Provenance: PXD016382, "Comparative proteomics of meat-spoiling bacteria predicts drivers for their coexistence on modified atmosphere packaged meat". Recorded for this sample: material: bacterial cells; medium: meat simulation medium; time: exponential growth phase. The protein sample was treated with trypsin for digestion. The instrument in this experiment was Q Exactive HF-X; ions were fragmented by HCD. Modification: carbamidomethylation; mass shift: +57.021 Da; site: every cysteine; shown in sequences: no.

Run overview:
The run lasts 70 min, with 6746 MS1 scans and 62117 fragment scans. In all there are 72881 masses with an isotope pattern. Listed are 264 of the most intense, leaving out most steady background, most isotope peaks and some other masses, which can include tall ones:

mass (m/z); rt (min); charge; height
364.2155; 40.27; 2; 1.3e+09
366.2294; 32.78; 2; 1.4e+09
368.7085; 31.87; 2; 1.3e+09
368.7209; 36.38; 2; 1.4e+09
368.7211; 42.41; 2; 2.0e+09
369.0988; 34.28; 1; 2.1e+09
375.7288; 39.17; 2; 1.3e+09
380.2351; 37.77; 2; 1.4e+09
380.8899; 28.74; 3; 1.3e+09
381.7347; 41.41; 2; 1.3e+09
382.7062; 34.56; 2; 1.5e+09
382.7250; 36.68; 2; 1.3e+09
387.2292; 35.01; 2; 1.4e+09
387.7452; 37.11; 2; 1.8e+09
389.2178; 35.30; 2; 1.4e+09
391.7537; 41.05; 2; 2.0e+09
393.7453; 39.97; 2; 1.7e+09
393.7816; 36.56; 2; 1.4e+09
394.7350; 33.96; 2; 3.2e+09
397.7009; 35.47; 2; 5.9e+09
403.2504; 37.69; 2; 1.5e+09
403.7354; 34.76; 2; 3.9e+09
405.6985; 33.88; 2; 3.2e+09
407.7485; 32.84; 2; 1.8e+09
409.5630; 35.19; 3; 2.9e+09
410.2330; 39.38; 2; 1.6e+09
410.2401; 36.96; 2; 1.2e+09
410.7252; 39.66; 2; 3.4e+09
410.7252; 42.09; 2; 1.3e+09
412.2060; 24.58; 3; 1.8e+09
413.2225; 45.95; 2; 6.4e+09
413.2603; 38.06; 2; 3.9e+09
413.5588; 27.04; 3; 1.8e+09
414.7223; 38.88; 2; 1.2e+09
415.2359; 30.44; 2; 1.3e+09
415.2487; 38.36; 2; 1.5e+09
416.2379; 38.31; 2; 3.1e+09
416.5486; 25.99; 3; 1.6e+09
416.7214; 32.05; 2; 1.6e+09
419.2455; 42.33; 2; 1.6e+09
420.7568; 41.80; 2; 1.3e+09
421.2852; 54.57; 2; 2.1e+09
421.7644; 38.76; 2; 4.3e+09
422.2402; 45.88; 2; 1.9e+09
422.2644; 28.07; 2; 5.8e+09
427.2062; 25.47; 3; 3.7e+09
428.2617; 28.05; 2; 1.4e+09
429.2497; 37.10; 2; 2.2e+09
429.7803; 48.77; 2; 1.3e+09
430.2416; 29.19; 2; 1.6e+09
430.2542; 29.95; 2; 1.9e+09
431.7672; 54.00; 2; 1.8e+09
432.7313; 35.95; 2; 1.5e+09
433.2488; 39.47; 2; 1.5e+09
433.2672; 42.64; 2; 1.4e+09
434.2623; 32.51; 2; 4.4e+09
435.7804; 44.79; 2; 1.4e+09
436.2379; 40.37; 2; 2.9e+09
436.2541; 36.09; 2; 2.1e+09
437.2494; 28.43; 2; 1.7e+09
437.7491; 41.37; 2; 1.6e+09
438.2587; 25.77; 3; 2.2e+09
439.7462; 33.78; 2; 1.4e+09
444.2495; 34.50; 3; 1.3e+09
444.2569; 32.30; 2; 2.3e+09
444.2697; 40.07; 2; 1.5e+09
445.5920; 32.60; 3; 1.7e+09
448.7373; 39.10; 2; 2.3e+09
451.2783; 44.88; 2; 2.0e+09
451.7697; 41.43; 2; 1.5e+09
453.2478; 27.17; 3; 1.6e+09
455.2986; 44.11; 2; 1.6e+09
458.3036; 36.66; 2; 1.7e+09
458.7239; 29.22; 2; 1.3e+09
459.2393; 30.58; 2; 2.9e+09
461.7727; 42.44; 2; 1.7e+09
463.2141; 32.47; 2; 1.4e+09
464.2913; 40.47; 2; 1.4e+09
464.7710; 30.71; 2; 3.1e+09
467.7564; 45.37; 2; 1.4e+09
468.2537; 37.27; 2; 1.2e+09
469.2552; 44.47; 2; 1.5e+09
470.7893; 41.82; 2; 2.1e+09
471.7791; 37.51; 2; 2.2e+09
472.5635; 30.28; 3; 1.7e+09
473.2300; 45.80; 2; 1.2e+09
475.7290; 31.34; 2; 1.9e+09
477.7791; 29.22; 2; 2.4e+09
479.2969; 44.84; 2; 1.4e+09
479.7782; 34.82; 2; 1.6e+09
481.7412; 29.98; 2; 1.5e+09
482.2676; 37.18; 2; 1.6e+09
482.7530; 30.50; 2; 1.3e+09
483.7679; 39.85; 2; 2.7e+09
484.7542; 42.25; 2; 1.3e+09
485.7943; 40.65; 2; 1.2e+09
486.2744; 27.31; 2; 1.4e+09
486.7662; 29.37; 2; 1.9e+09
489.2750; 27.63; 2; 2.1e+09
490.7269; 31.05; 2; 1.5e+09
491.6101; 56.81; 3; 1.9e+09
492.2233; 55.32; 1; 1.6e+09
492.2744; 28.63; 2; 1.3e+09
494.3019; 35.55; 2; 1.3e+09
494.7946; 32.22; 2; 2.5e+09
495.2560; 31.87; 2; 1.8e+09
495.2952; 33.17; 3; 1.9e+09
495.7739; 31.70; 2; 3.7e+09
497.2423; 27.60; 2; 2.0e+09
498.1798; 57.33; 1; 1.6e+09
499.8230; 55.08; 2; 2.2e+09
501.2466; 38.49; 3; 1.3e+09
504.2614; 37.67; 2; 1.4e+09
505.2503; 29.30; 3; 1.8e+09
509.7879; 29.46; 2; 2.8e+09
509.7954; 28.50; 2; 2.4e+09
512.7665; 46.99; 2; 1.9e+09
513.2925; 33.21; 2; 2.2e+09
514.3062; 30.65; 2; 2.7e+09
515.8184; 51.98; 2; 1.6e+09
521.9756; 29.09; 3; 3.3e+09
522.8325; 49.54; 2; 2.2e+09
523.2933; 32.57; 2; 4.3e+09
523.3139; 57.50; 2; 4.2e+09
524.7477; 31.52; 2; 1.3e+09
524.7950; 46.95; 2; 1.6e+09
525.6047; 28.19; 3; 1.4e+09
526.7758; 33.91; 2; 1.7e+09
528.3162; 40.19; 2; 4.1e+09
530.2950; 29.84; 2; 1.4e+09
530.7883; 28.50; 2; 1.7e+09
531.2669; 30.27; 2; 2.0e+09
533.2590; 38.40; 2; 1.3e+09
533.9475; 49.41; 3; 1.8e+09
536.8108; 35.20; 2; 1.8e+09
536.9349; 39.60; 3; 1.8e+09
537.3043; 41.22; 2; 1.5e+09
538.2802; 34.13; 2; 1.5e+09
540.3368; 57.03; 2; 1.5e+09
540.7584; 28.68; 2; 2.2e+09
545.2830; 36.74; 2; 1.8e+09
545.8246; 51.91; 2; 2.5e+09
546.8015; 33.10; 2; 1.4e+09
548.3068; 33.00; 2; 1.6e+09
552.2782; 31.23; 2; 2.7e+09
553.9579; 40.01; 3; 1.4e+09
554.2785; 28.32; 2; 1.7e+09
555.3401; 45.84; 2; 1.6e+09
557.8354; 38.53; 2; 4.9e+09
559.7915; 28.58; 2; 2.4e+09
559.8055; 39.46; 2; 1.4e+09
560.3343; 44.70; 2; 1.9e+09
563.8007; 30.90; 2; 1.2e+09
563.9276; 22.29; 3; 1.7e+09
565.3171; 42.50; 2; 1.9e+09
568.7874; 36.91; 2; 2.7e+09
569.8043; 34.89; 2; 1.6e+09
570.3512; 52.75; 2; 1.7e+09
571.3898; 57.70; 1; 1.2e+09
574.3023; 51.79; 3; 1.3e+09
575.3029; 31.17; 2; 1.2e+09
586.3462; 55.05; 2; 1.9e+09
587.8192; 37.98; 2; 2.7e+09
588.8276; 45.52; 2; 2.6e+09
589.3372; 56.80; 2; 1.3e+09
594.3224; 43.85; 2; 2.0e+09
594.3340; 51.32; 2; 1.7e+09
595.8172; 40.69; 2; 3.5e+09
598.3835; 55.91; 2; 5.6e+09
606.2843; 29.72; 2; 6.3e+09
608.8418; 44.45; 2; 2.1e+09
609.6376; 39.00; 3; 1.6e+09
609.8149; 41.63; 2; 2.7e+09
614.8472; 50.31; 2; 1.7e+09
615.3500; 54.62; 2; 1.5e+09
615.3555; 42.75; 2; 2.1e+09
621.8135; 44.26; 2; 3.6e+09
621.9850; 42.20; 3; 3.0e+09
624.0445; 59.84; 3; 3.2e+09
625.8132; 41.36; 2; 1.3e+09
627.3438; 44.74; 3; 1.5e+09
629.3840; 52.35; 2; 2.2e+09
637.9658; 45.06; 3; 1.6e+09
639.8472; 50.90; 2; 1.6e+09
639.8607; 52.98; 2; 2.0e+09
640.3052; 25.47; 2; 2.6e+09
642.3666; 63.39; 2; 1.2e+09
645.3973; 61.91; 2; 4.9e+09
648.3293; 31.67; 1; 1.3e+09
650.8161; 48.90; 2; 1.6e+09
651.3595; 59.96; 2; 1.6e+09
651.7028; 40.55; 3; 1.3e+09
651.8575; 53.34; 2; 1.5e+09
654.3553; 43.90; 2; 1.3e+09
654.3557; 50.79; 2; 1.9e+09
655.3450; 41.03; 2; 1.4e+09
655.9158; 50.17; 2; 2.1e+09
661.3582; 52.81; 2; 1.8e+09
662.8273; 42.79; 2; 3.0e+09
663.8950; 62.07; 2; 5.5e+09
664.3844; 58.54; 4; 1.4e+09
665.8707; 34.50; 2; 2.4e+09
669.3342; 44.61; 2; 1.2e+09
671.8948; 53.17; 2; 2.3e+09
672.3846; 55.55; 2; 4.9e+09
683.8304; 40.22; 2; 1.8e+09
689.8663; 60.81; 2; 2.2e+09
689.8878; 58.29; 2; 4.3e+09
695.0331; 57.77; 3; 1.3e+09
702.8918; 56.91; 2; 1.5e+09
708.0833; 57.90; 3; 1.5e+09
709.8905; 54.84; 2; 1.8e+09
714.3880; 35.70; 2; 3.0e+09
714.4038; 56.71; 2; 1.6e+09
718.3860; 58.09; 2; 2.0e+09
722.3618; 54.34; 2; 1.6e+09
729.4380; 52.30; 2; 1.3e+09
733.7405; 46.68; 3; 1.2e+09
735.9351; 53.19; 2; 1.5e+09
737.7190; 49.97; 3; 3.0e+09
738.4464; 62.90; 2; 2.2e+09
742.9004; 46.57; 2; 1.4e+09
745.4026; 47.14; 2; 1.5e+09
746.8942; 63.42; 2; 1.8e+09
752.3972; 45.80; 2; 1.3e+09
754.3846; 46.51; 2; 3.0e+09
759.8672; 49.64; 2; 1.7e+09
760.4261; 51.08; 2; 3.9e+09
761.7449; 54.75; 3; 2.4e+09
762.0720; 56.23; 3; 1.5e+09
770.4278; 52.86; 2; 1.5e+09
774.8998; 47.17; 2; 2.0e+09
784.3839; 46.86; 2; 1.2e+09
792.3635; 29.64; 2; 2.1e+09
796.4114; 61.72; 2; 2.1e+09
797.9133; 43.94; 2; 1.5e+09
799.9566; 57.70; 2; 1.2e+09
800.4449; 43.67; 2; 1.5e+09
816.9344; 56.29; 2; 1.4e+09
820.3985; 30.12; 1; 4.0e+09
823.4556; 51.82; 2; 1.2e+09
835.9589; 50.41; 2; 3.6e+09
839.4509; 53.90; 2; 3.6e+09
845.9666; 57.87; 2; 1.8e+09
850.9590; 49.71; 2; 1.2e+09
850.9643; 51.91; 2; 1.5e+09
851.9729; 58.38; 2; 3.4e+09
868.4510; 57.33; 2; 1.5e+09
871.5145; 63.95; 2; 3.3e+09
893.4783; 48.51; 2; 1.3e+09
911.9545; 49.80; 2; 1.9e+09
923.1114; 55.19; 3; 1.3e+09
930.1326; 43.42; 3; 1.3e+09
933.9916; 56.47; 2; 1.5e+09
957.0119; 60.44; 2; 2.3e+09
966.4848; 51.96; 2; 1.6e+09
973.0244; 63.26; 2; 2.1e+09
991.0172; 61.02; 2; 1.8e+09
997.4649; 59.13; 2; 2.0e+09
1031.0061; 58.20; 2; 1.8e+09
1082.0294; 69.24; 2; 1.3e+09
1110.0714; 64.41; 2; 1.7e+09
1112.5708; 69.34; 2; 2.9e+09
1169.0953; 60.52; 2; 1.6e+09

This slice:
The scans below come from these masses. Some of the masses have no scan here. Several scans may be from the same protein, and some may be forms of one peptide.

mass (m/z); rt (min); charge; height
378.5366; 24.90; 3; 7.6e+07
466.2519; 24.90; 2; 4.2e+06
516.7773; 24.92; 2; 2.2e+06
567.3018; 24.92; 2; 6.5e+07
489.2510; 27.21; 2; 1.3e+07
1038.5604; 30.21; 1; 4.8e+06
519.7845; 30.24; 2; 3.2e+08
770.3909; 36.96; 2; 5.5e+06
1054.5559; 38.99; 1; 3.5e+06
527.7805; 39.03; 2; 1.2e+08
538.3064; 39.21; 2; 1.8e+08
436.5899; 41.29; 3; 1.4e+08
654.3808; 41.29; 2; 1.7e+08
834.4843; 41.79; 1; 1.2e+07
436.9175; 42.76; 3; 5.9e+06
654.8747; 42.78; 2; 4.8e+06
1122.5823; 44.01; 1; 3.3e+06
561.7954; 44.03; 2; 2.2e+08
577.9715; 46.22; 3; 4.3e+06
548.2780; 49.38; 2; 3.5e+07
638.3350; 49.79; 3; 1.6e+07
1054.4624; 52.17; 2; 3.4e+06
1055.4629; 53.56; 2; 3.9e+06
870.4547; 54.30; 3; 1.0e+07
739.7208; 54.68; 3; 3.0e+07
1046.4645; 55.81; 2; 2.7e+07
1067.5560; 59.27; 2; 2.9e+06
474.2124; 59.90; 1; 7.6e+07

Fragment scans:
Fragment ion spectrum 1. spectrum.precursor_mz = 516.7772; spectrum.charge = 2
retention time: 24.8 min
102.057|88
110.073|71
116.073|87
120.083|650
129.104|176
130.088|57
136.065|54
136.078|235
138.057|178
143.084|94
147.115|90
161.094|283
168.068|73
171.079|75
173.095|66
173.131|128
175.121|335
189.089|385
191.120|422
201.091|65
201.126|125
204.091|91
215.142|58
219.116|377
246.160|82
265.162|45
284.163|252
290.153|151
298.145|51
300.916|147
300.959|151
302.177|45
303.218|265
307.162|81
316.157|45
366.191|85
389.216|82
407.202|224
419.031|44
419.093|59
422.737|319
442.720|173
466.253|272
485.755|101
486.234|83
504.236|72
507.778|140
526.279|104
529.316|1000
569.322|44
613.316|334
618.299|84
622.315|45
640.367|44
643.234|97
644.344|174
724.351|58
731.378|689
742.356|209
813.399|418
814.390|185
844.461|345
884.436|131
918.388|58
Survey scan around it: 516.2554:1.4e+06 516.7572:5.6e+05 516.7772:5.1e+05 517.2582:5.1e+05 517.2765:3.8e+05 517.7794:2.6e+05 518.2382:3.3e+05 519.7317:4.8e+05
Interpretation: TSLSDPEKR, high
From: Peptide ABC transporter substrate-binding protein (MX635_07645, A0AAW8R9B1)
Interpreted peaks:
y1 +R: 175.121
y2 +K: 303.218
y4 +PE: 529.316
y4^2+: 265.162
y5 +D: 644.344
y6 +S: 731.378
y6^2+: 366.191
y7 +L: 844.461
y7^2+: 422.737
y8^2+ +S: 466.253
b2 +TS: 189.089
b3 +L: 302.177
b5 +SD: 504.236
b2-H2O: 171.079
b3-H2O: 284.163
a2: 161.094
int(SL-CO): 173.131
int(SL): 201.126
int(LSD-H2O): 298.145
int(LSD): 316.157
imm. E: 102.057

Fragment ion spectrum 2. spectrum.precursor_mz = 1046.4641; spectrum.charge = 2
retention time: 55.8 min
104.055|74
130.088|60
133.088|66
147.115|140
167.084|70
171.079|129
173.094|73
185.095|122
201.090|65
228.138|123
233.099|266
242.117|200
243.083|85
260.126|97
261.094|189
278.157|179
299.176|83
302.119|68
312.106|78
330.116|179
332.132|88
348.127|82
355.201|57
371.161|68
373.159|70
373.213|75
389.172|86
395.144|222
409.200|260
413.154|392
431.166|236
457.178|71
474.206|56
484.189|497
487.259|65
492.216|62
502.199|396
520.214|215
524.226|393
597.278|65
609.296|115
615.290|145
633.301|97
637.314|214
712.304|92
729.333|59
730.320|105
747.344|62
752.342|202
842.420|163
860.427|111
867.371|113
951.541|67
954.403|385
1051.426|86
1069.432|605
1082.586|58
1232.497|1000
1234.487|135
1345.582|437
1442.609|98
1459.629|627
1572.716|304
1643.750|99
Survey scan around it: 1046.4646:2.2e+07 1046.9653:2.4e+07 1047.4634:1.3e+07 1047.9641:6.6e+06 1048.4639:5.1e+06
Interpretation: EMSTALNLYDSDDIDMMK, high
From: Peptide ABC transporter substrate-binding protein (MX635_07645, A0AAW8R9B1)
Interpreted peaks:
y1 +K: 147.115
y2 +M: 278.157
y3 +M: 409.200
y4 +D: 524.226
y5 +I: 637.314
y6 +D: 752.342
y7 +D: 867.371
y8 +S: 954.403
y9 +D: 1069.432
y10 +Y: 1232.497
y11 +L: 1345.582
y12 +N: 1459.629
y12^2+: 730.320
y13 +L: 1572.716
y14 +A: 1643.750
b2 +EM: 261.094
b3 +S: 348.127
b5 +TA: 520.214
b6 +L: 633.301
b7 +N: 747.344
b8 +L: 860.427
y1-NH3: 130.088
y9-H2O: 1051.426
y12-NH3: 1442.609
b2-H2O: 243.083
b3-H2O: 330.116
b4-H2O: 431.166
b5-H2O: 502.199
b6-H2O: 615.290
b7-H2O: 729.333
b8-H2O: 842.420
a2: 233.099
a5: 492.216
int(TA): 173.094
int(LN): 228.138
int(STA-H2O): 242.117
int(STA): 260.126
int(ALN): 299.176
int(STAL): 373.213
imm. M: 104.055

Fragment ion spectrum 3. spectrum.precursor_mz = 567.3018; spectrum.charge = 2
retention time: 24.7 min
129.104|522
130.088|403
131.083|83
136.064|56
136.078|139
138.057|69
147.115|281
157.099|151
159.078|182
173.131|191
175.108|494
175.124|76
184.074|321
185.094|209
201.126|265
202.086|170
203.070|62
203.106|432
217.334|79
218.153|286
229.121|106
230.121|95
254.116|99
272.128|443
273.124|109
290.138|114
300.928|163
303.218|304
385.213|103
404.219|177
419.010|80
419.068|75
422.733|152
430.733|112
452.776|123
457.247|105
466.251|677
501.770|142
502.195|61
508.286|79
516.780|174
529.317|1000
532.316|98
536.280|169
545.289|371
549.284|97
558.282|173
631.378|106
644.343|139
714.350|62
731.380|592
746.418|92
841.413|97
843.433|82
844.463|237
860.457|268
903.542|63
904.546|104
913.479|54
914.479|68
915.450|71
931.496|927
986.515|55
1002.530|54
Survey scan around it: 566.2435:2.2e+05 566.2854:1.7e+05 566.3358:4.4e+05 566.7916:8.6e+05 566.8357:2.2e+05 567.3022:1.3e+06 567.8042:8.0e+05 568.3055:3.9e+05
Relative to scan 1, the neutral mass is about 101.05 Da heavier. The two peak together, so the shorter may have broken off the longer in the ion source. Recurring here: scan 1's y1, y2, y4, y5, y6, y7, y7^2+ and y8^2+. Moved by the same mass: scan 1's b2 to 290.138 (b3 here).
Interpretation: TTSLSDPEKR, high
From: Peptide ABC transporter substrate-binding protein (MX635_07645, A0AAW8R9B1)
Interpreted peaks:
y1 +R: 175.124
y2 +K: 303.218
y4 +PE: 529.317
y5 +D: 644.343
y6 +S: 731.380
y7 +L: 844.463
y7^2+: 422.733
y8 +S: 931.496
y8^2+: 466.251
y9^2+ +T: 516.780
b2 +TT: 203.106
b3 +S: 290.138
y6-NH3: 714.350
y8-H2O: 913.479
y8-NH3: 914.479
y8-H2O^2+: 457.247
b2-H2O: 185.094
b3-H2O: 272.128
b4-H2O: 385.213
a2: 175.108
int(SL-CO): 173.131
int(SL): 201.126
int(SD): 203.070

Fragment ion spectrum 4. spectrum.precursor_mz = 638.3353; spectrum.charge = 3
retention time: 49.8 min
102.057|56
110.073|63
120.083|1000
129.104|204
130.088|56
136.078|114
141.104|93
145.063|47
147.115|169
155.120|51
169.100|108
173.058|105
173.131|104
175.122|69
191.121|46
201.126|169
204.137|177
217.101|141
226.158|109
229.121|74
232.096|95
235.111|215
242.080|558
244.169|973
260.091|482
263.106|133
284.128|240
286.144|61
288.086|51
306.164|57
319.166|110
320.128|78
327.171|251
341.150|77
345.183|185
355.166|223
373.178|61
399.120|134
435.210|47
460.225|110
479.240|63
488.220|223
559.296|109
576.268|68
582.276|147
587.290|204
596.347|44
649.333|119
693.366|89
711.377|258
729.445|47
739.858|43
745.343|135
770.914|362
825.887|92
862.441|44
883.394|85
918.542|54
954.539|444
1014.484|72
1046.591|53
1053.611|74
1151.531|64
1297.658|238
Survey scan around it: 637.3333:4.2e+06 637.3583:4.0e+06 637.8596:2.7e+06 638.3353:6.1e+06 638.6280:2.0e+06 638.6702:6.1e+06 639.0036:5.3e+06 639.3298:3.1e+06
Interpretation: N(+0.98)GSIPADGFVPEGLAKDPK, fairly high
From: Peptide ABC transporter substrate-binding protein (MX635_07645, A0AAW8R9B1)
Interpreted peaks:
y1 +K: 147.115
y2 +P: 244.169
y9: 954.539
y10 +V: 1053.611
y15^2+: 770.914
b2 +N(+0.98)G: 173.058
b3 +S: 260.091
b4 +I: 373.178
y1-H2O: 129.104
y1-NH3: 130.088
y2-H2O: 226.158
b3-H2O: 242.080
b4-H2O: 355.166
a2: 145.063
a3: 232.096
a4: 345.183
int(PA-CO): 141.104
int(PA): 169.100
int(SI-CO): 173.131
int(SI): 201.126
int(PAD): 284.128
int(DGF): 320.128
int(PADG): 341.150
int(PADGF): 488.220
int(PADGFV): 587.290
int(PEGLAK): 596.347
imm. E: 102.057
imm. F: 120.083

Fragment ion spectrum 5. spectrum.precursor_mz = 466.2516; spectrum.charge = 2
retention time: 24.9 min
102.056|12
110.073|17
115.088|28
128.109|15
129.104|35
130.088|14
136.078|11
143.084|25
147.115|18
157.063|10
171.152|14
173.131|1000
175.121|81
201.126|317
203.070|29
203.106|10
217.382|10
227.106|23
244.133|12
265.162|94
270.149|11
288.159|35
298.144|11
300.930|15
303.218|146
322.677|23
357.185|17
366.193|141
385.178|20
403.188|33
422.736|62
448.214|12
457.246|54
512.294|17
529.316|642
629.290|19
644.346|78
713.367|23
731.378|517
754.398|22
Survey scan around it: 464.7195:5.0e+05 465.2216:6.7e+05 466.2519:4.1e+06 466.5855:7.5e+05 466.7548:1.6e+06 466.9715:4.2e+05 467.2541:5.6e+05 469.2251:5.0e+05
Relative to scan 1, this peptide measures about 101.05 Da lighter. The two peak together, so the shorter may have broken off the longer in the ion source. Shared peaks include scan 1's y1, y2, y4, y4^2+, y5, y6, y6^2+ and y7^2+. Shifted by that mass: scan 1's b3 to 201.126 (b2 here), b5 to 403.188 (b4 here).
Interpretation: SLSDPEKR, high
From: Peptide ABC transporter substrate-binding protein (MX635_07645, A0AAW8R9B1)
Interpreted peaks:
y1 +R: 175.121
y2 +K: 303.218
y4 +PE: 529.316
y4^2+: 265.162
y5 +D: 644.346
y5^2+: 322.677
y6 +S: 731.378
y6^2+: 366.193
y7^2+ +L: 422.736
b2 +SL: 201.126
b3 +S: 288.159
b4 +D: 403.188
b6 +PE: 629.290
y4-NH3: 512.294
y6-H2O: 713.367
y6-H2O^2+: 357.185
b3-H2O: 270.149
b4-H2O: 385.178
a2: 173.131
p-H2O^2+: 457.246
int(SD): 203.070
int(PE): 227.106
imm. E: 102.056

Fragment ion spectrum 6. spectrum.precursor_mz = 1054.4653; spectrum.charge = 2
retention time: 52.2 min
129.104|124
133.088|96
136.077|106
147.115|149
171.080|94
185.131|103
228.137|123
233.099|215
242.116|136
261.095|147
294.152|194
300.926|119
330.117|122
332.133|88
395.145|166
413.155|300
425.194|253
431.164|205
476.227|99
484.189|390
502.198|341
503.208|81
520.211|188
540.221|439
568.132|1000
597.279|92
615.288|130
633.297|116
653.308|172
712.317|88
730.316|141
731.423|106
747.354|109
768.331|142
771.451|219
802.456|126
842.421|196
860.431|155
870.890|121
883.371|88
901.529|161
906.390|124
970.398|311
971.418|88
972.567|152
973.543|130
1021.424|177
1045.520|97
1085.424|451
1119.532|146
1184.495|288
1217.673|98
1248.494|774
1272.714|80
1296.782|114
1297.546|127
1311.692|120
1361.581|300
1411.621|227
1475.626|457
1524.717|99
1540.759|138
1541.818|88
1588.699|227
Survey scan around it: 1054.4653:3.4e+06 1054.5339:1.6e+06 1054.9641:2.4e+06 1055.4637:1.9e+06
Against scan 2, the neutral mass is about 16.00 Da heavier. The peaks in common include that scan's b2, b5, b6, b7, b8 and y1. Shifted by that mass: scan 2's y2 to 294.152, y3 to 425.194, y4 to 540.221, y5 to 653.308, y6 to 768.331.
Interpretation: EMSTALNLYDSDDIDMM(+15.99)K, fairly high
From: Peptide ABC transporter substrate-binding protein (MX635_07645, A0AAW8R9B1)
Interpreted peaks:
y1 +K: 147.115
y2 +M(+15.99): 294.152
y3 +M: 425.194
y4 +D: 540.221
y5 +I: 653.308
y6 +D: 768.331
y7 +D: 883.371
y8 +S: 970.398
y9 +D: 1085.424
y10 +Y: 1248.494
y11 +L: 1361.581
y12 +N: 1475.626
y13 +L: 1588.699
b2 +EM: 261.095
b5 +STA: 520.211
b6 +L: 633.297
b7 +N: 747.354
b8 +L: 860.431
y1-H2O: 129.104
y4-CH4SO: 476.227
y9-CH4SO: 1021.424
y10-CH4SO: 1184.495
y12-CH4SO: 1411.621
y13-CH4SO: 1524.717
b3-H2O: 330.117
b4-H2O: 431.164
b5-H2O: 502.198
b6-H2O: 615.288
b7-NH3: 730.316
b8-H2O: 842.421
a2: 233.099
int(AL): 185.131
int(LN): 228.137
imm. Y: 136.077

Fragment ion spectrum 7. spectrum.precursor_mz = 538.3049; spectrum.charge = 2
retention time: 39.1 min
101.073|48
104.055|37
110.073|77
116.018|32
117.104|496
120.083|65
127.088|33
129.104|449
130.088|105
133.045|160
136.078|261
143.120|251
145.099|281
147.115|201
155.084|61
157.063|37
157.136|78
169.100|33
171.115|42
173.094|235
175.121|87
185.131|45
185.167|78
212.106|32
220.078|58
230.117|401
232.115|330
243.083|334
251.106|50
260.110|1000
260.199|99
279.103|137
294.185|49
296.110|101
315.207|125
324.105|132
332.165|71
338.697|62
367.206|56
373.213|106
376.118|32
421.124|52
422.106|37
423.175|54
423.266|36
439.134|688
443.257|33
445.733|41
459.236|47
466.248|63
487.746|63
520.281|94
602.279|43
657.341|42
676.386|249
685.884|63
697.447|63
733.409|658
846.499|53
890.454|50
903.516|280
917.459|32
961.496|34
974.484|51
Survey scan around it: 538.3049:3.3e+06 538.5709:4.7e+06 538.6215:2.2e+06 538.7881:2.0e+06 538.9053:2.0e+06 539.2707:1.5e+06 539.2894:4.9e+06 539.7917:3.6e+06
Interpretation: TAGIGPIYQR, high
From: Peptide ABC transporter substrate-binding protein (MX635_07645, A0AAW8R9B1)
Interpreted peaks:
y1 +R: 175.121
y3 +YQ: 466.248
y5 +PI: 676.386
y5^2+: 338.697
y6 +G: 733.409
y6^2+: 367.206
y7 +I: 846.499
y8 +G: 903.516
b2 +TA: 173.094
b3 +G: 230.117
b2-H2O: 155.084
b3-H2O: 212.106
a2: 145.099
imm. Q: 101.073
imm. Y: 136.078

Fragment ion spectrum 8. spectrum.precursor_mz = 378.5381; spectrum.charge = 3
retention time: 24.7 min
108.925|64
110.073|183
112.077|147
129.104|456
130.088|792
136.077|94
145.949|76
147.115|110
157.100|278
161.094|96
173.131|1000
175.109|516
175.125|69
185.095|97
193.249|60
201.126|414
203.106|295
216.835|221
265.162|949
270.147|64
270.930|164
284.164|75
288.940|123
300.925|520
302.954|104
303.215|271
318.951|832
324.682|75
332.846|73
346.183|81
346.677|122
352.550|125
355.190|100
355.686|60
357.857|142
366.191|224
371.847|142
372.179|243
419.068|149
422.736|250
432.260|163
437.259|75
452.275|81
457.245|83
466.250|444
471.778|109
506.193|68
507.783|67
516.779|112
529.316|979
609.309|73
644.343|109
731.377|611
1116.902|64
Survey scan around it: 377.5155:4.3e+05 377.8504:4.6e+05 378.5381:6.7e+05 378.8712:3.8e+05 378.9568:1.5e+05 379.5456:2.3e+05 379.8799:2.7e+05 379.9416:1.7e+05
Same neutral mass as scan 3, at another charge and at about the same time. Shared peaks include scan 3's b2, y2, y4, y5, y6, y7^2+, y8^2+ and y9^2+.
Interpretation: TTSLSDPEKR, high
From: Peptide ABC transporter substrate-binding protein (MX635_07645, A0AAW8R9B1)
Interpreted peaks:
y2 +KR: 303.215
y3 +E: 432.260
y4 +P: 529.316
y4^2+: 265.162
y5 +D: 644.343
y6 +S: 731.377
y6^2+: 366.191
y7^2+ +L: 422.736
y8^2+ +S: 466.250
y9^2+ +T: 516.779
b2 +TT: 203.106
y8-H2O^2+: 457.245
b2-H2O: 185.095
a2: 175.109

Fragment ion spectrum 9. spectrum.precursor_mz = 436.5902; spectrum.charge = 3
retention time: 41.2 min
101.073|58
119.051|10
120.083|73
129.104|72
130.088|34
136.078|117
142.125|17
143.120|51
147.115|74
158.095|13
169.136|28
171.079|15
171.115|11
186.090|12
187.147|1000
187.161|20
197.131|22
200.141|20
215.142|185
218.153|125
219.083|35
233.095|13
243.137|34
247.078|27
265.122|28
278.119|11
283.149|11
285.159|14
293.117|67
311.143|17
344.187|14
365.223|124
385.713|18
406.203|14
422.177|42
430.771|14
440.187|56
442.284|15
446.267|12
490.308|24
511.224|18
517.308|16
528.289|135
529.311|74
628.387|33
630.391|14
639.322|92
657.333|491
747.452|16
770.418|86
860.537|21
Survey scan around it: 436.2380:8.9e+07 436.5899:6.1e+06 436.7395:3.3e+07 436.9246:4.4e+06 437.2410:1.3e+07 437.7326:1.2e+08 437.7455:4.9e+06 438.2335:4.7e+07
Interpretation: YNAVLEKPFVK, fairly high
From: Peptide ABC transporter substrate-binding protein (MX635_07645, A0AAW8R9B1)
Interpreted peaks:
y1 +K: 147.115
y3^2+ +FV: 197.131
y4 +P: 490.308
y6 +EK: 747.452
y7 +L: 860.537
y7^2+: 430.771
b2 +YN: 278.119
y1-H2O: 129.104
y1-NH3: 130.088
y6-H2O^2+: 365.223
imm. F: 120.083
imm. Y: 136.078
Likely co-fragmented peptide: TLEYFAK (2+), giving b2 215.142, y2 218.153, b3 344.187, y4 528.289, y5 657.333, y6 770.418

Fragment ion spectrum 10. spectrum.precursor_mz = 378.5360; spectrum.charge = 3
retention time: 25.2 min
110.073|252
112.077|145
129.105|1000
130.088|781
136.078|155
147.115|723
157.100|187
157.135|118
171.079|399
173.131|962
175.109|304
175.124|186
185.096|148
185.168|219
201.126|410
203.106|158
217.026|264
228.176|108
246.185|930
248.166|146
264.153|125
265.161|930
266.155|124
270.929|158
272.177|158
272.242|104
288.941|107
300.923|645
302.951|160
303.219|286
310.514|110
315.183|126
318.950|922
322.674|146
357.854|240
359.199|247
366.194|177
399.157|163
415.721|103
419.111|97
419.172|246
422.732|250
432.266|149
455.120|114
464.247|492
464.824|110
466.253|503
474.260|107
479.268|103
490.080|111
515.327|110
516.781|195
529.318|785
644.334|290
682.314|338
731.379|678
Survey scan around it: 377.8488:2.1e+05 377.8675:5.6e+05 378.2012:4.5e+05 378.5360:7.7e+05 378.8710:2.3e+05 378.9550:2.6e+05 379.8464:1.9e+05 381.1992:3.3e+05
The same neutral mass as scan 3, in a different charge state and at about the same time. The peaks in common include that scan's b2, y1, y2, y4, y6, y7^2+, y8^2+ and y9^2+.
Interpretation: TTSLSDPEKR, high
From: Peptide ABC transporter substrate-binding protein (MX635_07645, A0AAW8R9B1)
Interpreted peaks:
y1 +R: 175.124
y2 +K: 303.219
y3 +E: 432.266
y4 +P: 529.318
y4^2+: 265.161
y5^2+ +D: 322.674
y6 +S: 731.379
y6^2+: 366.194
y7^2+ +L: 422.732
y8^2+ +S: 466.253
y9^2+ +T: 516.781
b2 +TT: 203.106
b2-H2O: 185.096
a2: 175.109

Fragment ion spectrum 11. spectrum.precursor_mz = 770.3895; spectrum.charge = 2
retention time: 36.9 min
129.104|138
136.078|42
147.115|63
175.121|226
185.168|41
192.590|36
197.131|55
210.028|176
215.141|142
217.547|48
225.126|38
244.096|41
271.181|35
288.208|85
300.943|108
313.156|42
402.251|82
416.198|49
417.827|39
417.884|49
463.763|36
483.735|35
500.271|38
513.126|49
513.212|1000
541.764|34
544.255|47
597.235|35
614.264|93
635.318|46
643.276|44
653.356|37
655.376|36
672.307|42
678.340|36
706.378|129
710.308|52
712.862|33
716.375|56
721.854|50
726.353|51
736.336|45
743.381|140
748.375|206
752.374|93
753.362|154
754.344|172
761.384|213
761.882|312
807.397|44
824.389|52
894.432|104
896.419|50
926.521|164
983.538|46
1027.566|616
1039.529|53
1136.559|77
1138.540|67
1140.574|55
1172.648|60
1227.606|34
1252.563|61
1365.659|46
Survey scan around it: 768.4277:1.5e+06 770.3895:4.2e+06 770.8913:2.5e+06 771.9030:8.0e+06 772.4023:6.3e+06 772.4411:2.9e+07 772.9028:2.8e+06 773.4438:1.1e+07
Interpretation: RN(-17.03)GSDTPLANENIR, very low
From: Peptide ABC transporter substrate-binding protein (MX635_07645, A0AAW8R9B1), if the peptide is right
Interpreted peaks:
y1 +R: 175.121
y2 +I: 288.208
y3 +N: 402.251
y6 +ANE: 716.375
y8 +PL: 926.521
y8^2+: 463.763
y9 +T: 1027.566
b5: 513.212
b6 +T: 614.264
b8 +PL: 824.389
b11 +ANE: 1138.540
b12 +N: 1252.563
b13 +I: 1365.659
y2-NH3: 271.181
y12-NH3^2+: 635.318
b6-NH3: 597.235
p-H2O^2+: 761.384
p-NH3^2+: 761.882
int(NE): 244.096

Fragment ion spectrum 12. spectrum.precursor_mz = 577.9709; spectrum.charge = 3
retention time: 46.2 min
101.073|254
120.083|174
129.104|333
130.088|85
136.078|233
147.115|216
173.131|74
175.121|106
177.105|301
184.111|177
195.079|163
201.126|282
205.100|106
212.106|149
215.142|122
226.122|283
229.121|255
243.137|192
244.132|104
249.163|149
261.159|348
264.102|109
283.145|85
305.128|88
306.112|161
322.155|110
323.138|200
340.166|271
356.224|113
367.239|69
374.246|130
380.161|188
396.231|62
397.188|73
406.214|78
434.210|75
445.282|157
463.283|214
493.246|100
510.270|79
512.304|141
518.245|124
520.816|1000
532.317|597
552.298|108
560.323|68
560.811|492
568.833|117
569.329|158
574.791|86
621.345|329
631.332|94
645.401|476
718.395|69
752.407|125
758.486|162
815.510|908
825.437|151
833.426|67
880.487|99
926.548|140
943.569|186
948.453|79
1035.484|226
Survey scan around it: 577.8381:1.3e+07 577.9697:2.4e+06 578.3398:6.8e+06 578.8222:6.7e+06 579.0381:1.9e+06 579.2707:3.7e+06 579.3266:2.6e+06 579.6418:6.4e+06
Interpretation: VELELLSDDTENAKR, fairly high
From: Peptide ABC transporter substrate-binding protein (MX635_07645, A0AAW8R9B1)
Interpreted peaks:
y1 +R: 175.121
y6: 718.395
y7 +D: 833.426
y8 +D: 948.453
y9 +S: 1035.484
y9^2+: 518.245
y10^2+ +L: 574.791
y11^2+ +L: 631.332
b2 +VE: 229.121
a2: 201.126
Likely co-fragmented peptide: NPQGLISALNK (2+), giving y1 147.115, b2 212.106, y2 261.159, b3 340.166, y3 374.246, b4 397.188, y4 445.282, y5 532.317, y6 645.401, y7 758.486, y8 815.510, y9 943.569

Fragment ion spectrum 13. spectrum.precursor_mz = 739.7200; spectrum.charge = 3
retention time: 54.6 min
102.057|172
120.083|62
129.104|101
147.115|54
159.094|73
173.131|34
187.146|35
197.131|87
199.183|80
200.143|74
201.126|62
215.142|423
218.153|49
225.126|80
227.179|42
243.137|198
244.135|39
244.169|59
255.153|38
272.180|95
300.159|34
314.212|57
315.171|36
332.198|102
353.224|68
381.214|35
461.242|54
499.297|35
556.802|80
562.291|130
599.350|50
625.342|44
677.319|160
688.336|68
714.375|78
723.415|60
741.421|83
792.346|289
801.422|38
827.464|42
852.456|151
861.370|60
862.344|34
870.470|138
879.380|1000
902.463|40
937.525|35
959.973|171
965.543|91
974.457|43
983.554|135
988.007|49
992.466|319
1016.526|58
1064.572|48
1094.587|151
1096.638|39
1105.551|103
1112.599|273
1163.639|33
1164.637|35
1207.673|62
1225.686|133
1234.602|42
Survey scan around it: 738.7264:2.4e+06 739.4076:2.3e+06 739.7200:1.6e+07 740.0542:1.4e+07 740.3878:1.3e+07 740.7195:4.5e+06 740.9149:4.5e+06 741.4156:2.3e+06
Interpretation: ELGVDKVELELLSDDTENAK, high
From: Peptide ABC transporter substrate-binding protein (MX635_07645, A0AAW8R9B1)
Interpreted peaks:
y1 +K: 147.115
y2 +A: 218.153
y3 +N: 332.198
y4 +E: 461.242
y5 +T: 562.291
y6 +D: 677.319
y7 +D: 792.346
y8 +S: 879.380
y9 +L: 992.466
y10 +L: 1105.551
y11 +E: 1234.602
y18^2+: 988.007
b2 +EL: 243.137
b3 +G: 300.159
b7: 741.421
b8 +E: 870.470
b9 +L: 983.554
b10 +E: 1112.599
b10^2+: 556.802
b11 +L: 1225.686
y1-H2O: 129.104
y2-H2O: 200.143
y2-NH3: 201.126
y3-NH3: 315.171
y8-H2O: 861.370
y9-H2O: 974.457
b2-H2O: 225.126
b4-H2O: 381.214
b7-H2O: 723.415
b8-H2O: 852.456
b9-H2O: 965.543
b10-H2O: 1094.587
b11-H2O: 1207.673
a1: 102.057
a2: 215.142
int(LL-CO): 199.183
int(LL): 227.179
int(LLS): 314.212

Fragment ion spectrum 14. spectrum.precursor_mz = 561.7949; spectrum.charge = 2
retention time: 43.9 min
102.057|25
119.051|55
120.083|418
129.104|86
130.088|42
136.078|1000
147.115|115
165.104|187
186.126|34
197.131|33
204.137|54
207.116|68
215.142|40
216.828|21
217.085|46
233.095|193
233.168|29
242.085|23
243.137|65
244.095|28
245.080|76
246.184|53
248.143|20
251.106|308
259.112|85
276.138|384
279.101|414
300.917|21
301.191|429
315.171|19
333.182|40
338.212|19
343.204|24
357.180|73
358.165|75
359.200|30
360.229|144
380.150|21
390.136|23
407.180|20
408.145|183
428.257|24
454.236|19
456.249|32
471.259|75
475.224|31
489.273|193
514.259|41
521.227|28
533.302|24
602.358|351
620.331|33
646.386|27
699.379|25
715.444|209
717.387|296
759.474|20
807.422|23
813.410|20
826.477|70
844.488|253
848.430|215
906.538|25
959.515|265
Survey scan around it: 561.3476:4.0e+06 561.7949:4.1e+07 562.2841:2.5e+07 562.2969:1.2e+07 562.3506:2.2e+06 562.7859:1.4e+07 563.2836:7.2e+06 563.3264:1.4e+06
Interpretation: YDELLENVK, high
From: Peptide ABC transporter substrate-binding protein (MX635_07645, A0AAW8R9B1)
Interpreted peaks:
y1 +K: 147.115
y2 +V: 246.184
y3 +N: 360.229
y4 +E: 489.273
y5 +L: 602.358
y6 +L: 715.444
y7 +E: 844.488
y8 +D: 959.515
b2 +YD: 279.101
b3 +E: 408.145
b4 +L: 521.227
y1-H2O: 129.104
y1-NH3: 130.088
y3-NH3: 343.204
y4-H2O: 471.259
y7-H2O: 826.477
b3-H2O: 390.136
a2: 251.106
a3: 380.150
int(EL-CO): 215.142
int(DE-CO): 217.085
int(EL): 243.137
int(EN): 244.095
int(DE): 245.080
int(LEN): 357.180
int(DEL): 358.165
int(LENV): 456.249
imm. E: 102.057
imm. Y: 136.078
Likely co-fragmented peptide: FQMPSSIEGK (2+), giving y2 204.137, b2 276.138, y3 333.182, b3 407.180, y5 533.302, y6 620.331, y7 717.387, y8 848.430

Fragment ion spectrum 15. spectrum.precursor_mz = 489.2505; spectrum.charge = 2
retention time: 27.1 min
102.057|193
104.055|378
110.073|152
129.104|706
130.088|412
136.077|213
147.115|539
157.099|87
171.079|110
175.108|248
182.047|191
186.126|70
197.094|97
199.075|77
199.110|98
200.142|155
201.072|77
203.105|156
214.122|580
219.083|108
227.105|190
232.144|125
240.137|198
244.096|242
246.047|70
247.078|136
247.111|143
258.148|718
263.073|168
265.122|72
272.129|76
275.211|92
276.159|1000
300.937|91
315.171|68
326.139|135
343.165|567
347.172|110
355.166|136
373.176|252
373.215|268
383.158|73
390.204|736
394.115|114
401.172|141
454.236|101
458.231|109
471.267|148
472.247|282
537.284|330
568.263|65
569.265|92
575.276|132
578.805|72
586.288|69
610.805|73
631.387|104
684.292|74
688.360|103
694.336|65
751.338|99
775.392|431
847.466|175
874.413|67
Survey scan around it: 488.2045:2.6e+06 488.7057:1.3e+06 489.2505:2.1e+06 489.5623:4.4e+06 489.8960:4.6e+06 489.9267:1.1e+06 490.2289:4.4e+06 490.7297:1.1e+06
Compared with scan 10, the neutral mass is about 156.10 Da lighter. Recurring here: that scan's b2. Moved by the same mass: that scan's y2 to 147.115 (y1 here), y3 to 276.159 (y2 here), y4 to 373.215 (y3 here), y6 to 575.276 (y5 here).
Interpretation: TTSLSDPEK, high
From: Peptide ABC transporter substrate-binding protein (MX635_07645, A0AAW8R9B1)
Interpreted peaks:
y1 +K: 147.115
y2 +E: 276.159
y3 +P: 373.215
y5 +SD: 575.276
y6 +L: 688.360
y7 +S: 775.392
b2 +TT: 203.105
y1-H2O: 129.104
y1-NH3: 130.088
y2-H2O: 258.148
b3-H2O: 272.129
b5-H2O: 472.247
a2: 175.108
imm. E: 102.057

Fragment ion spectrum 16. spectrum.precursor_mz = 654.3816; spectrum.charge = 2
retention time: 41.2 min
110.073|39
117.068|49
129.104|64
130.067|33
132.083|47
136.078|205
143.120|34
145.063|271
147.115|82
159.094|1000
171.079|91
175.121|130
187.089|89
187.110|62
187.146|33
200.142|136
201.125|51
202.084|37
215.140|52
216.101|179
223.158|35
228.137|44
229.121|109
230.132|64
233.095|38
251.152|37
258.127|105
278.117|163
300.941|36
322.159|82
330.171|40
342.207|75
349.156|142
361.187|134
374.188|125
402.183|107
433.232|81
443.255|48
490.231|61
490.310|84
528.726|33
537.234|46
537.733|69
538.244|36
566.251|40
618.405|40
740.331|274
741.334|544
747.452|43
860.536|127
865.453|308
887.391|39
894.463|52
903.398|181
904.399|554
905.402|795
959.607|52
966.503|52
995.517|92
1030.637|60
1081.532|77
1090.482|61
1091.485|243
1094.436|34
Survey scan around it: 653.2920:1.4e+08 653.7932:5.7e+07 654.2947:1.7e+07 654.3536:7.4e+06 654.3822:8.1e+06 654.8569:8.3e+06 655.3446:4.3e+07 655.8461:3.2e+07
Same neutral mass as scan 9, at another charge and at about the same time. Shared peaks include that scan's b2, y1, y4, y6 and y7.
Interpretation: YNAVLEKPFVK, fairly high
From: Peptide ABC transporter substrate-binding protein (MX635_07645, A0AAW8R9B1)
Interpreted peaks:
y1 +K: 147.115
y4 +PFV: 490.310
y5 +K: 618.405
y6 +E: 747.452
y7 +L: 860.536
y8 +V: 959.607
y9 +A: 1030.637
b2 +YN: 278.117
b3 +A: 349.156
y1-H2O: 129.104
imm. Y: 136.078
Likely co-fragmented peptide: SGAWYSYEGER (2+), giving b2 145.063, y1 175.121, b3 216.101, y3 361.187, b4 402.183, y4 490.231, y6 740.331, y7 903.398

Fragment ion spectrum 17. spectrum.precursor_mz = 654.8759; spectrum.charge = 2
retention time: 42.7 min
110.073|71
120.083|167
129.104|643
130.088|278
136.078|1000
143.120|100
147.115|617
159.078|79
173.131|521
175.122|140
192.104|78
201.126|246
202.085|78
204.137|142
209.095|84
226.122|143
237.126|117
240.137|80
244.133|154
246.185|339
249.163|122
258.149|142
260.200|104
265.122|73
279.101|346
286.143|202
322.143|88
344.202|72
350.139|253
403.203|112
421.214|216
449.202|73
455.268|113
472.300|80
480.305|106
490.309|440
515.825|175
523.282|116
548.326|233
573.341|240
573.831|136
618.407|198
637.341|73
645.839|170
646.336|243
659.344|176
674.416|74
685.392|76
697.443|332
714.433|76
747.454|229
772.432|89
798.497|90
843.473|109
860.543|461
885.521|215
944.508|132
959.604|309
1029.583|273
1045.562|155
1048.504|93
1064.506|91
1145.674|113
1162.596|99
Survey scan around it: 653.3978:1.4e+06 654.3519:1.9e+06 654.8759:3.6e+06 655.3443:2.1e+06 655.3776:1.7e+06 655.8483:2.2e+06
Relative to scan 9, this peptide measures about 0.99 Da heavier. The peaks in common include that scan's y1, y4, y6 and y7. Shifted by that mass: scan 9's b2 to 279.101.
Interpretation: YN(+0.98)AVLEKPFVK, high
From: Peptide ABC transporter substrate-binding protein (MX635_07645, A0AAW8R9B1)
Interpreted peaks:
y1 +K: 147.115
y2 +V: 246.185
y4 +PF: 490.309
y5 +K: 618.407
y6 +E: 747.454
y7 +L: 860.543
y8 +V: 959.604
y8^2+: 480.305
y9^2+ +A: 515.825
y10 +N(+0.98): 1145.674
y10^2+: 573.341
b2 +YN(+0.98): 279.101
b3 +A: 350.139
y1-H2O: 129.104
y1-NH3: 130.088
y4-H2O: 472.300
b9-H2O^2+: 523.282
a3: 322.143
int(EK-H2O): 240.137
int(EK): 258.149
int(N(+0.98)AV): 286.143
int(PFV): 344.202
imm. F: 120.083
imm. Y: 136.078

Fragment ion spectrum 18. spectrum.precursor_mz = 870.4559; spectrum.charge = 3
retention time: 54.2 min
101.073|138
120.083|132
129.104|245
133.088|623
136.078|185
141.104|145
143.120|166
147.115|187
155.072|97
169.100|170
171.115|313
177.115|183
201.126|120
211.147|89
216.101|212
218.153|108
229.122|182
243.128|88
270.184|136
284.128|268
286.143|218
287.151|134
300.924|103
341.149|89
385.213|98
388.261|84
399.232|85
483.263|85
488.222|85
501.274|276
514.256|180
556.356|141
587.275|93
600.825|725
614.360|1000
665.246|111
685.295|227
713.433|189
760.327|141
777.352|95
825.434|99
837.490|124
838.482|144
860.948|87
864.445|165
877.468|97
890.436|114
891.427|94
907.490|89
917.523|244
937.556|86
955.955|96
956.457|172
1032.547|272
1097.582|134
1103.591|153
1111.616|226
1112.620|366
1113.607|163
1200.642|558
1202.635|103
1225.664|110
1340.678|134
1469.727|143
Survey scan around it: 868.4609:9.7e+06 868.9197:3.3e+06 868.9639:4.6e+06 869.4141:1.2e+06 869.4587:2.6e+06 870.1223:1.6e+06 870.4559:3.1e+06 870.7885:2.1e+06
Interpretation: QSYSDTILKN(+0.98)GSIPADGFVPEGLAK picked at isotope +1, fairly high
From: Peptide ABC transporter substrate-binding protein (MX635_07645, A0AAW8R9B1)
Interpreted peaks:
y1 +K: 147.115
y2 +A: 218.153
y4 +GL: 388.261
y6 +PE: 614.360
y7 +V: 713.433
y9 +GF: 917.523
y10 +D: 1032.547
y11 +A: 1103.591
y12 +P: 1200.642
y12^2+: 600.825
b2 +QS: 216.101
y1-H2O: 129.104
y2-NH3: 201.126
b6-NH3: 665.246
b7-H2O: 777.352
b8-H2O: 890.436
b8-NH3: 891.427
a1: 101.073
p-NH3^3+: 864.445
int(PA-CO): 141.104
int(GL-CO): 143.120
int(PA): 169.100
int(GL): 171.115
int(IP): 211.147
int(PAD): 284.128
int(PADG): 341.149
int(PADGF): 488.222
imm. F: 120.083
imm. Y: 136.078

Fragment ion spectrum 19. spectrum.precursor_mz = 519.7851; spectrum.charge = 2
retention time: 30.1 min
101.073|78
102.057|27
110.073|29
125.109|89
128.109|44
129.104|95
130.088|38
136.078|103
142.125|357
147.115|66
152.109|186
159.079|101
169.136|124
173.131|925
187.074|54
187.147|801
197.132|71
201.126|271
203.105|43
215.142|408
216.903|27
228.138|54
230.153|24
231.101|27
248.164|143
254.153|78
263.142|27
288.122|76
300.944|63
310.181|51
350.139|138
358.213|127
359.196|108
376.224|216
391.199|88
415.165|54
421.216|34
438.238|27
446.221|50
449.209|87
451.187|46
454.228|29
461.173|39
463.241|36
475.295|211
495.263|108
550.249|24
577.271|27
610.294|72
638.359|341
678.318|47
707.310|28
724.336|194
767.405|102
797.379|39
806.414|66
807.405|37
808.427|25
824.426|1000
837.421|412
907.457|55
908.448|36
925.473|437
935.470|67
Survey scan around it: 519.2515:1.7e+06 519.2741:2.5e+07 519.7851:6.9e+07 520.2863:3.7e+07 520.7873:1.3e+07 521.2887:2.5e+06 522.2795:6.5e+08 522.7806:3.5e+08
Interpretation: LTGEYVQTK, high
From: Peptide ABC transporter substrate-binding protein (MX635_07645, A0AAW8R9B1)
Interpreted peaks:
y1 +K: 147.115
y2 +T: 248.164
y3 +Q: 376.224
y4 +V: 475.295
y5 +Y: 638.359
y6 +E: 767.405
y7 +G: 824.426
y8 +T: 925.473
y8^2+: 463.241
b2 +LT: 215.142
y1-H2O: 129.104
y1-NH3: 130.088
y2-H2O: 230.153
y3-H2O: 358.213
y3-NH3: 359.196
y7-H2O: 806.414
y7-NH3: 807.405
y8-H2O: 907.457
y8-NH3: 908.448
b2-H2O: 197.132
b3-H2O: 254.153
a2: 187.147
int(TG): 159.079
int(GE): 187.074
int(VQ): 228.138
int(YV): 263.142
int(TGE): 288.122
int(GEY): 350.139
int(GEYV): 449.209
int(TGEY): 451.187
imm. Q: 101.073
imm. E: 102.057
imm. Y: 136.078
Likely co-fragmented peptide: TVINDGQYK (2+), giving b2 201.126, y2 310.181, y3 438.238, y4 495.263, y5 610.294, y6 724.336, y7 837.421

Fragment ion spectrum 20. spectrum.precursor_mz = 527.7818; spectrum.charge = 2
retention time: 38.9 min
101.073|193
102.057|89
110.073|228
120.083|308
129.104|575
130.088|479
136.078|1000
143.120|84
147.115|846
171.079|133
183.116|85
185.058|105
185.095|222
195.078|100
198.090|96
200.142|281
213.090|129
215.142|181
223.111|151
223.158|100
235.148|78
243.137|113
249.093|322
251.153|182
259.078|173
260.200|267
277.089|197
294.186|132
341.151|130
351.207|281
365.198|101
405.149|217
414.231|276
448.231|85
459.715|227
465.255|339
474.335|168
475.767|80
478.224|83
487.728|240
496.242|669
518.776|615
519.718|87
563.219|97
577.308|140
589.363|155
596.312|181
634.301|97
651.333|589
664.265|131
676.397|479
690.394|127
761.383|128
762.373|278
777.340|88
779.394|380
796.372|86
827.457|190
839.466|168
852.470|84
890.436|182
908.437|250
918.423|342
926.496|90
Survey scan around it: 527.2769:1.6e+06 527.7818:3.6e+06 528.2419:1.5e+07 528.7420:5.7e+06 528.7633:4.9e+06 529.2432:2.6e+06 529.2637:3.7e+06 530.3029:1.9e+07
Interpretation: QSYSDTILK, high
From: Peptide ABC transporter substrate-binding protein (MX635_07645, A0AAW8R9B1)
Interpreted peaks:
y1 +K: 147.115
y2 +L: 260.200
y4 +TI: 474.335
y5 +D: 589.363
y6 +S: 676.397
y7 +Y: 839.466
y8 +S: 926.496
y1-H2O: 129.104
y1-NH3: 130.088
b2-H2O: 198.090
b5-H2O: 563.219
b6-H2O: 664.265
b8-H2O: 890.436
a1: 101.073
p-H2O^2+: 518.776
imm. Y: 136.078
Likely co-fragmented peptide: NIHIIEGMK (2+), giving b3 365.198, y5 577.308, y6 690.394, y7 827.457

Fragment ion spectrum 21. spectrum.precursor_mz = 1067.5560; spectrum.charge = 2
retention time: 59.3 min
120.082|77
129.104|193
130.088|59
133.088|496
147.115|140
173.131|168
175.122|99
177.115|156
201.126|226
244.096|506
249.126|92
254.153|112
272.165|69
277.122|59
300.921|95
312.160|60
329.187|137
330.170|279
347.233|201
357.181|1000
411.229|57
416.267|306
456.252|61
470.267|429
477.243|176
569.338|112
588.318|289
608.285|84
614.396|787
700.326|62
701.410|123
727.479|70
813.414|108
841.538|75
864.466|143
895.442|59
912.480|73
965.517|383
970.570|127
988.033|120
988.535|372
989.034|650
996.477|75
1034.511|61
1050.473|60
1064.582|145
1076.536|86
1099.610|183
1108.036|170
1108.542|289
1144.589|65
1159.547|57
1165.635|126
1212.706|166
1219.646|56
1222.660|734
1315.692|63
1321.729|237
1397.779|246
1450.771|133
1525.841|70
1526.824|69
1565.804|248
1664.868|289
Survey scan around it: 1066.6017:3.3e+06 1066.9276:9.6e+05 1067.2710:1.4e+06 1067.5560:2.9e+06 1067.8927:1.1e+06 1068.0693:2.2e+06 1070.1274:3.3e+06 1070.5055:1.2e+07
Interpretation: SLEFMQGQLEENLPGLTVK picked at isotope +1, medium; or SLEFMQ(+0.98)GQLEENLPGLTVK, very low
The extra dalton could be deamidation or an isotope peak.
From: Peptide ABC transporter substrate-binding protein (MX635_07645, A0AAW8R9B1)
Interpreted peaks (top candidate):
y1 +K: 147.115
y3 +TV: 347.233
y6 +PGL: 614.396
y7 +L: 727.479
y9 +EN: 970.570
y10 +E: 1099.610
y11 +L: 1212.706
y13 +GQ: 1397.779
y14 +Q: 1525.841
b2 +SL: 201.126
b3 +E: 330.170
b4 +F: 477.243
b5 +M: 608.285
b9: 1034.511
y1-H2O: 129.104
y1-NH3: 130.088
b3-H2O: 312.160
a2: 173.131
int(GLT-H2O): 254.153
int(GLT): 272.165
int(ENL): 357.181
imm. F: 120.082

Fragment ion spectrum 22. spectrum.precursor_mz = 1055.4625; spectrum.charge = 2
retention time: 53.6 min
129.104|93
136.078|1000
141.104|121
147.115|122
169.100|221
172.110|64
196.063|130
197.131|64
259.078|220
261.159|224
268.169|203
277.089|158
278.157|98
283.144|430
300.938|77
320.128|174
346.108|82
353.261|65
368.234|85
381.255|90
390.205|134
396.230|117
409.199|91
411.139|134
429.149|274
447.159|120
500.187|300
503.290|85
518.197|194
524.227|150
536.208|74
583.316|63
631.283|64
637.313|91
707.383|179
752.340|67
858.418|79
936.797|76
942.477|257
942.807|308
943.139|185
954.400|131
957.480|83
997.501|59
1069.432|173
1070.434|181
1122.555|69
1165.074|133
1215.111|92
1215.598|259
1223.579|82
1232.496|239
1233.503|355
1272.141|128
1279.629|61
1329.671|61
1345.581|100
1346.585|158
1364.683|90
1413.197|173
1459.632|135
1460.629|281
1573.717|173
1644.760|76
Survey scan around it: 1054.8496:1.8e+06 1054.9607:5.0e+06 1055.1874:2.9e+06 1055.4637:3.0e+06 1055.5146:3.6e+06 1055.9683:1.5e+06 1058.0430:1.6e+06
Interpretation: EM(+15.99)STALNLYDSDDIDMMK picked at isotope +2, high
From: Peptide ABC transporter substrate-binding protein (MX635_07645, A0AAW8R9B1)
Interpreted peaks:
y1 +K: 147.115
y2 +M: 278.157
y3 +M: 409.199
y4 +D: 524.227
y5 +I: 637.313
y6 +D: 752.340
y8 +SD: 954.400
y9 +D: 1069.432
y10 +Y: 1232.496
y11 +L: 1345.581
y12 +N: 1459.632
b2 +EM(+15.99): 277.089
b5 +STA: 536.208
y1-H2O: 129.104
b2-H2O: 259.078
b3-H2O: 346.108
b4-H2O: 447.159
b5-H2O: 518.197
b6-H2O: 631.283
b8-H2O: 858.418
imm. Y: 136.078
y9 iso1: 1070.434
y10 iso1: 1233.503
y11 iso1: 1346.585
y12 iso1: 1460.629

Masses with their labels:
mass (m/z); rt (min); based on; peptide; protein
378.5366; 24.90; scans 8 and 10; TTSLSDPEKR; Peptide ABC transporter substrate-binding protein (A0AAW8R9B1)
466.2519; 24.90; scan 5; SLSDPEKR; Peptide ABC transporter substrate-binding protein (A0AAW8R9B1)
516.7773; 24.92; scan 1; TSLSDPEKR; Peptide ABC transporter substrate-binding protein (A0AAW8R9B1)
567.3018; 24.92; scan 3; TTSLSDPEKR; Peptide ABC transporter substrate-binding protein (A0AAW8R9B1)
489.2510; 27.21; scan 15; TTSLSDPEK; Peptide ABC transporter substrate-binding protein (A0AAW8R9B1)
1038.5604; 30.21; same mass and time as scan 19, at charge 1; LTGEYVQTK; Peptide ABC transporter substrate-binding protein (A0AAW8R9B1)
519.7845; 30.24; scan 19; LTGEYVQTK; Peptide ABC transporter substrate-binding protein (A0AAW8R9B1)
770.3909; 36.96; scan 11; RN(-17.03)GSDTPLANENIR (only a guess); Peptide ABC transporter substrate-binding protein (A0AAW8R9B1), if the peptide is right
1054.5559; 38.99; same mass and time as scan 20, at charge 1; QSYSDTILK; Peptide ABC transporter substrate-binding protein (A0AAW8R9B1)
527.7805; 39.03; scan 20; QSYSDTILK; Peptide ABC transporter substrate-binding protein (A0AAW8R9B1)
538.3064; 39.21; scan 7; TAGIGPIYQR; Peptide ABC transporter substrate-binding protein (A0AAW8R9B1)
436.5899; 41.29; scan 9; YNAVLEKPFVK; Peptide ABC transporter substrate-binding protein (A0AAW8R9B1)
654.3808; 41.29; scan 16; YNAVLEKPFVK; Peptide ABC transporter substrate-binding protein (A0AAW8R9B1)
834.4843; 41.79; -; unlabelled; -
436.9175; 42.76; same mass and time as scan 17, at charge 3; YN(+0.98)AVLEKPFVK; Peptide ABC transporter substrate-binding protein (A0AAW8R9B1)
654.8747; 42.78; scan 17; YN(+0.98)AVLEKPFVK; Peptide ABC transporter substrate-binding protein (A0AAW8R9B1)
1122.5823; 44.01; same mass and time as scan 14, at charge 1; YDELLENVK; Peptide ABC transporter substrate-binding protein (A0AAW8R9B1)
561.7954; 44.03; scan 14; YDELLENVK; Peptide ABC transporter substrate-binding protein (A0AAW8R9B1)
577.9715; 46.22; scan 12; VELELLSDDTENAKR; Peptide ABC transporter substrate-binding protein (A0AAW8R9B1)
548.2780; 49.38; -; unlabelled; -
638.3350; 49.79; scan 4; N(+0.98)GSIPADGFVPEGLAKDPK; Peptide ABC transporter substrate-binding protein (A0AAW8R9B1)
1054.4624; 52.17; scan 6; EMSTALNLYDSDDIDMM(+15.99)K; Peptide ABC transporter substrate-binding protein (A0AAW8R9B1)
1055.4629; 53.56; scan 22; EM(+15.99)STALNLYDSDDIDMMK picked at isotope +2; Peptide ABC transporter substrate-binding protein (A0AAW8R9B1)
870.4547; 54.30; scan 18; QSYSDTILKN(+0.98)GSIPADGFVPEGLAK picked at isotope +1; Peptide ABC transporter substrate-binding protein (A0AAW8R9B1)
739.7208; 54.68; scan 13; ELGVDKVELELLSDDTENAK; Peptide ABC transporter substrate-binding protein (A0AAW8R9B1)
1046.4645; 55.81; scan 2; EMSTALNLYDSDDIDMMK; Peptide ABC transporter substrate-binding protein (A0AAW8R9B1)
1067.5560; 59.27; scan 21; SLEFMQGQLEENLPGLTVK picked at isotope +1 (uncertain); Peptide ABC transporter substrate-binding protein (A0AAW8R9B1)
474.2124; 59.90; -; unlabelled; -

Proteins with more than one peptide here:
- Scans 1, 2, 3, 4, 5, 6, 7, 8, 9, 10, 12, 13, 14, 15, 16, 17, 18, 19, 20, 21 and 22: 15 peptides of Peptide ABC transporter substrate-binding protein (MX635_07645, A0AAW8R9B1). These scans cover residues 263-289, 335-362, 392-431, 486-504 and 518-538 of its 559 residues. Scan 11 may belong here too.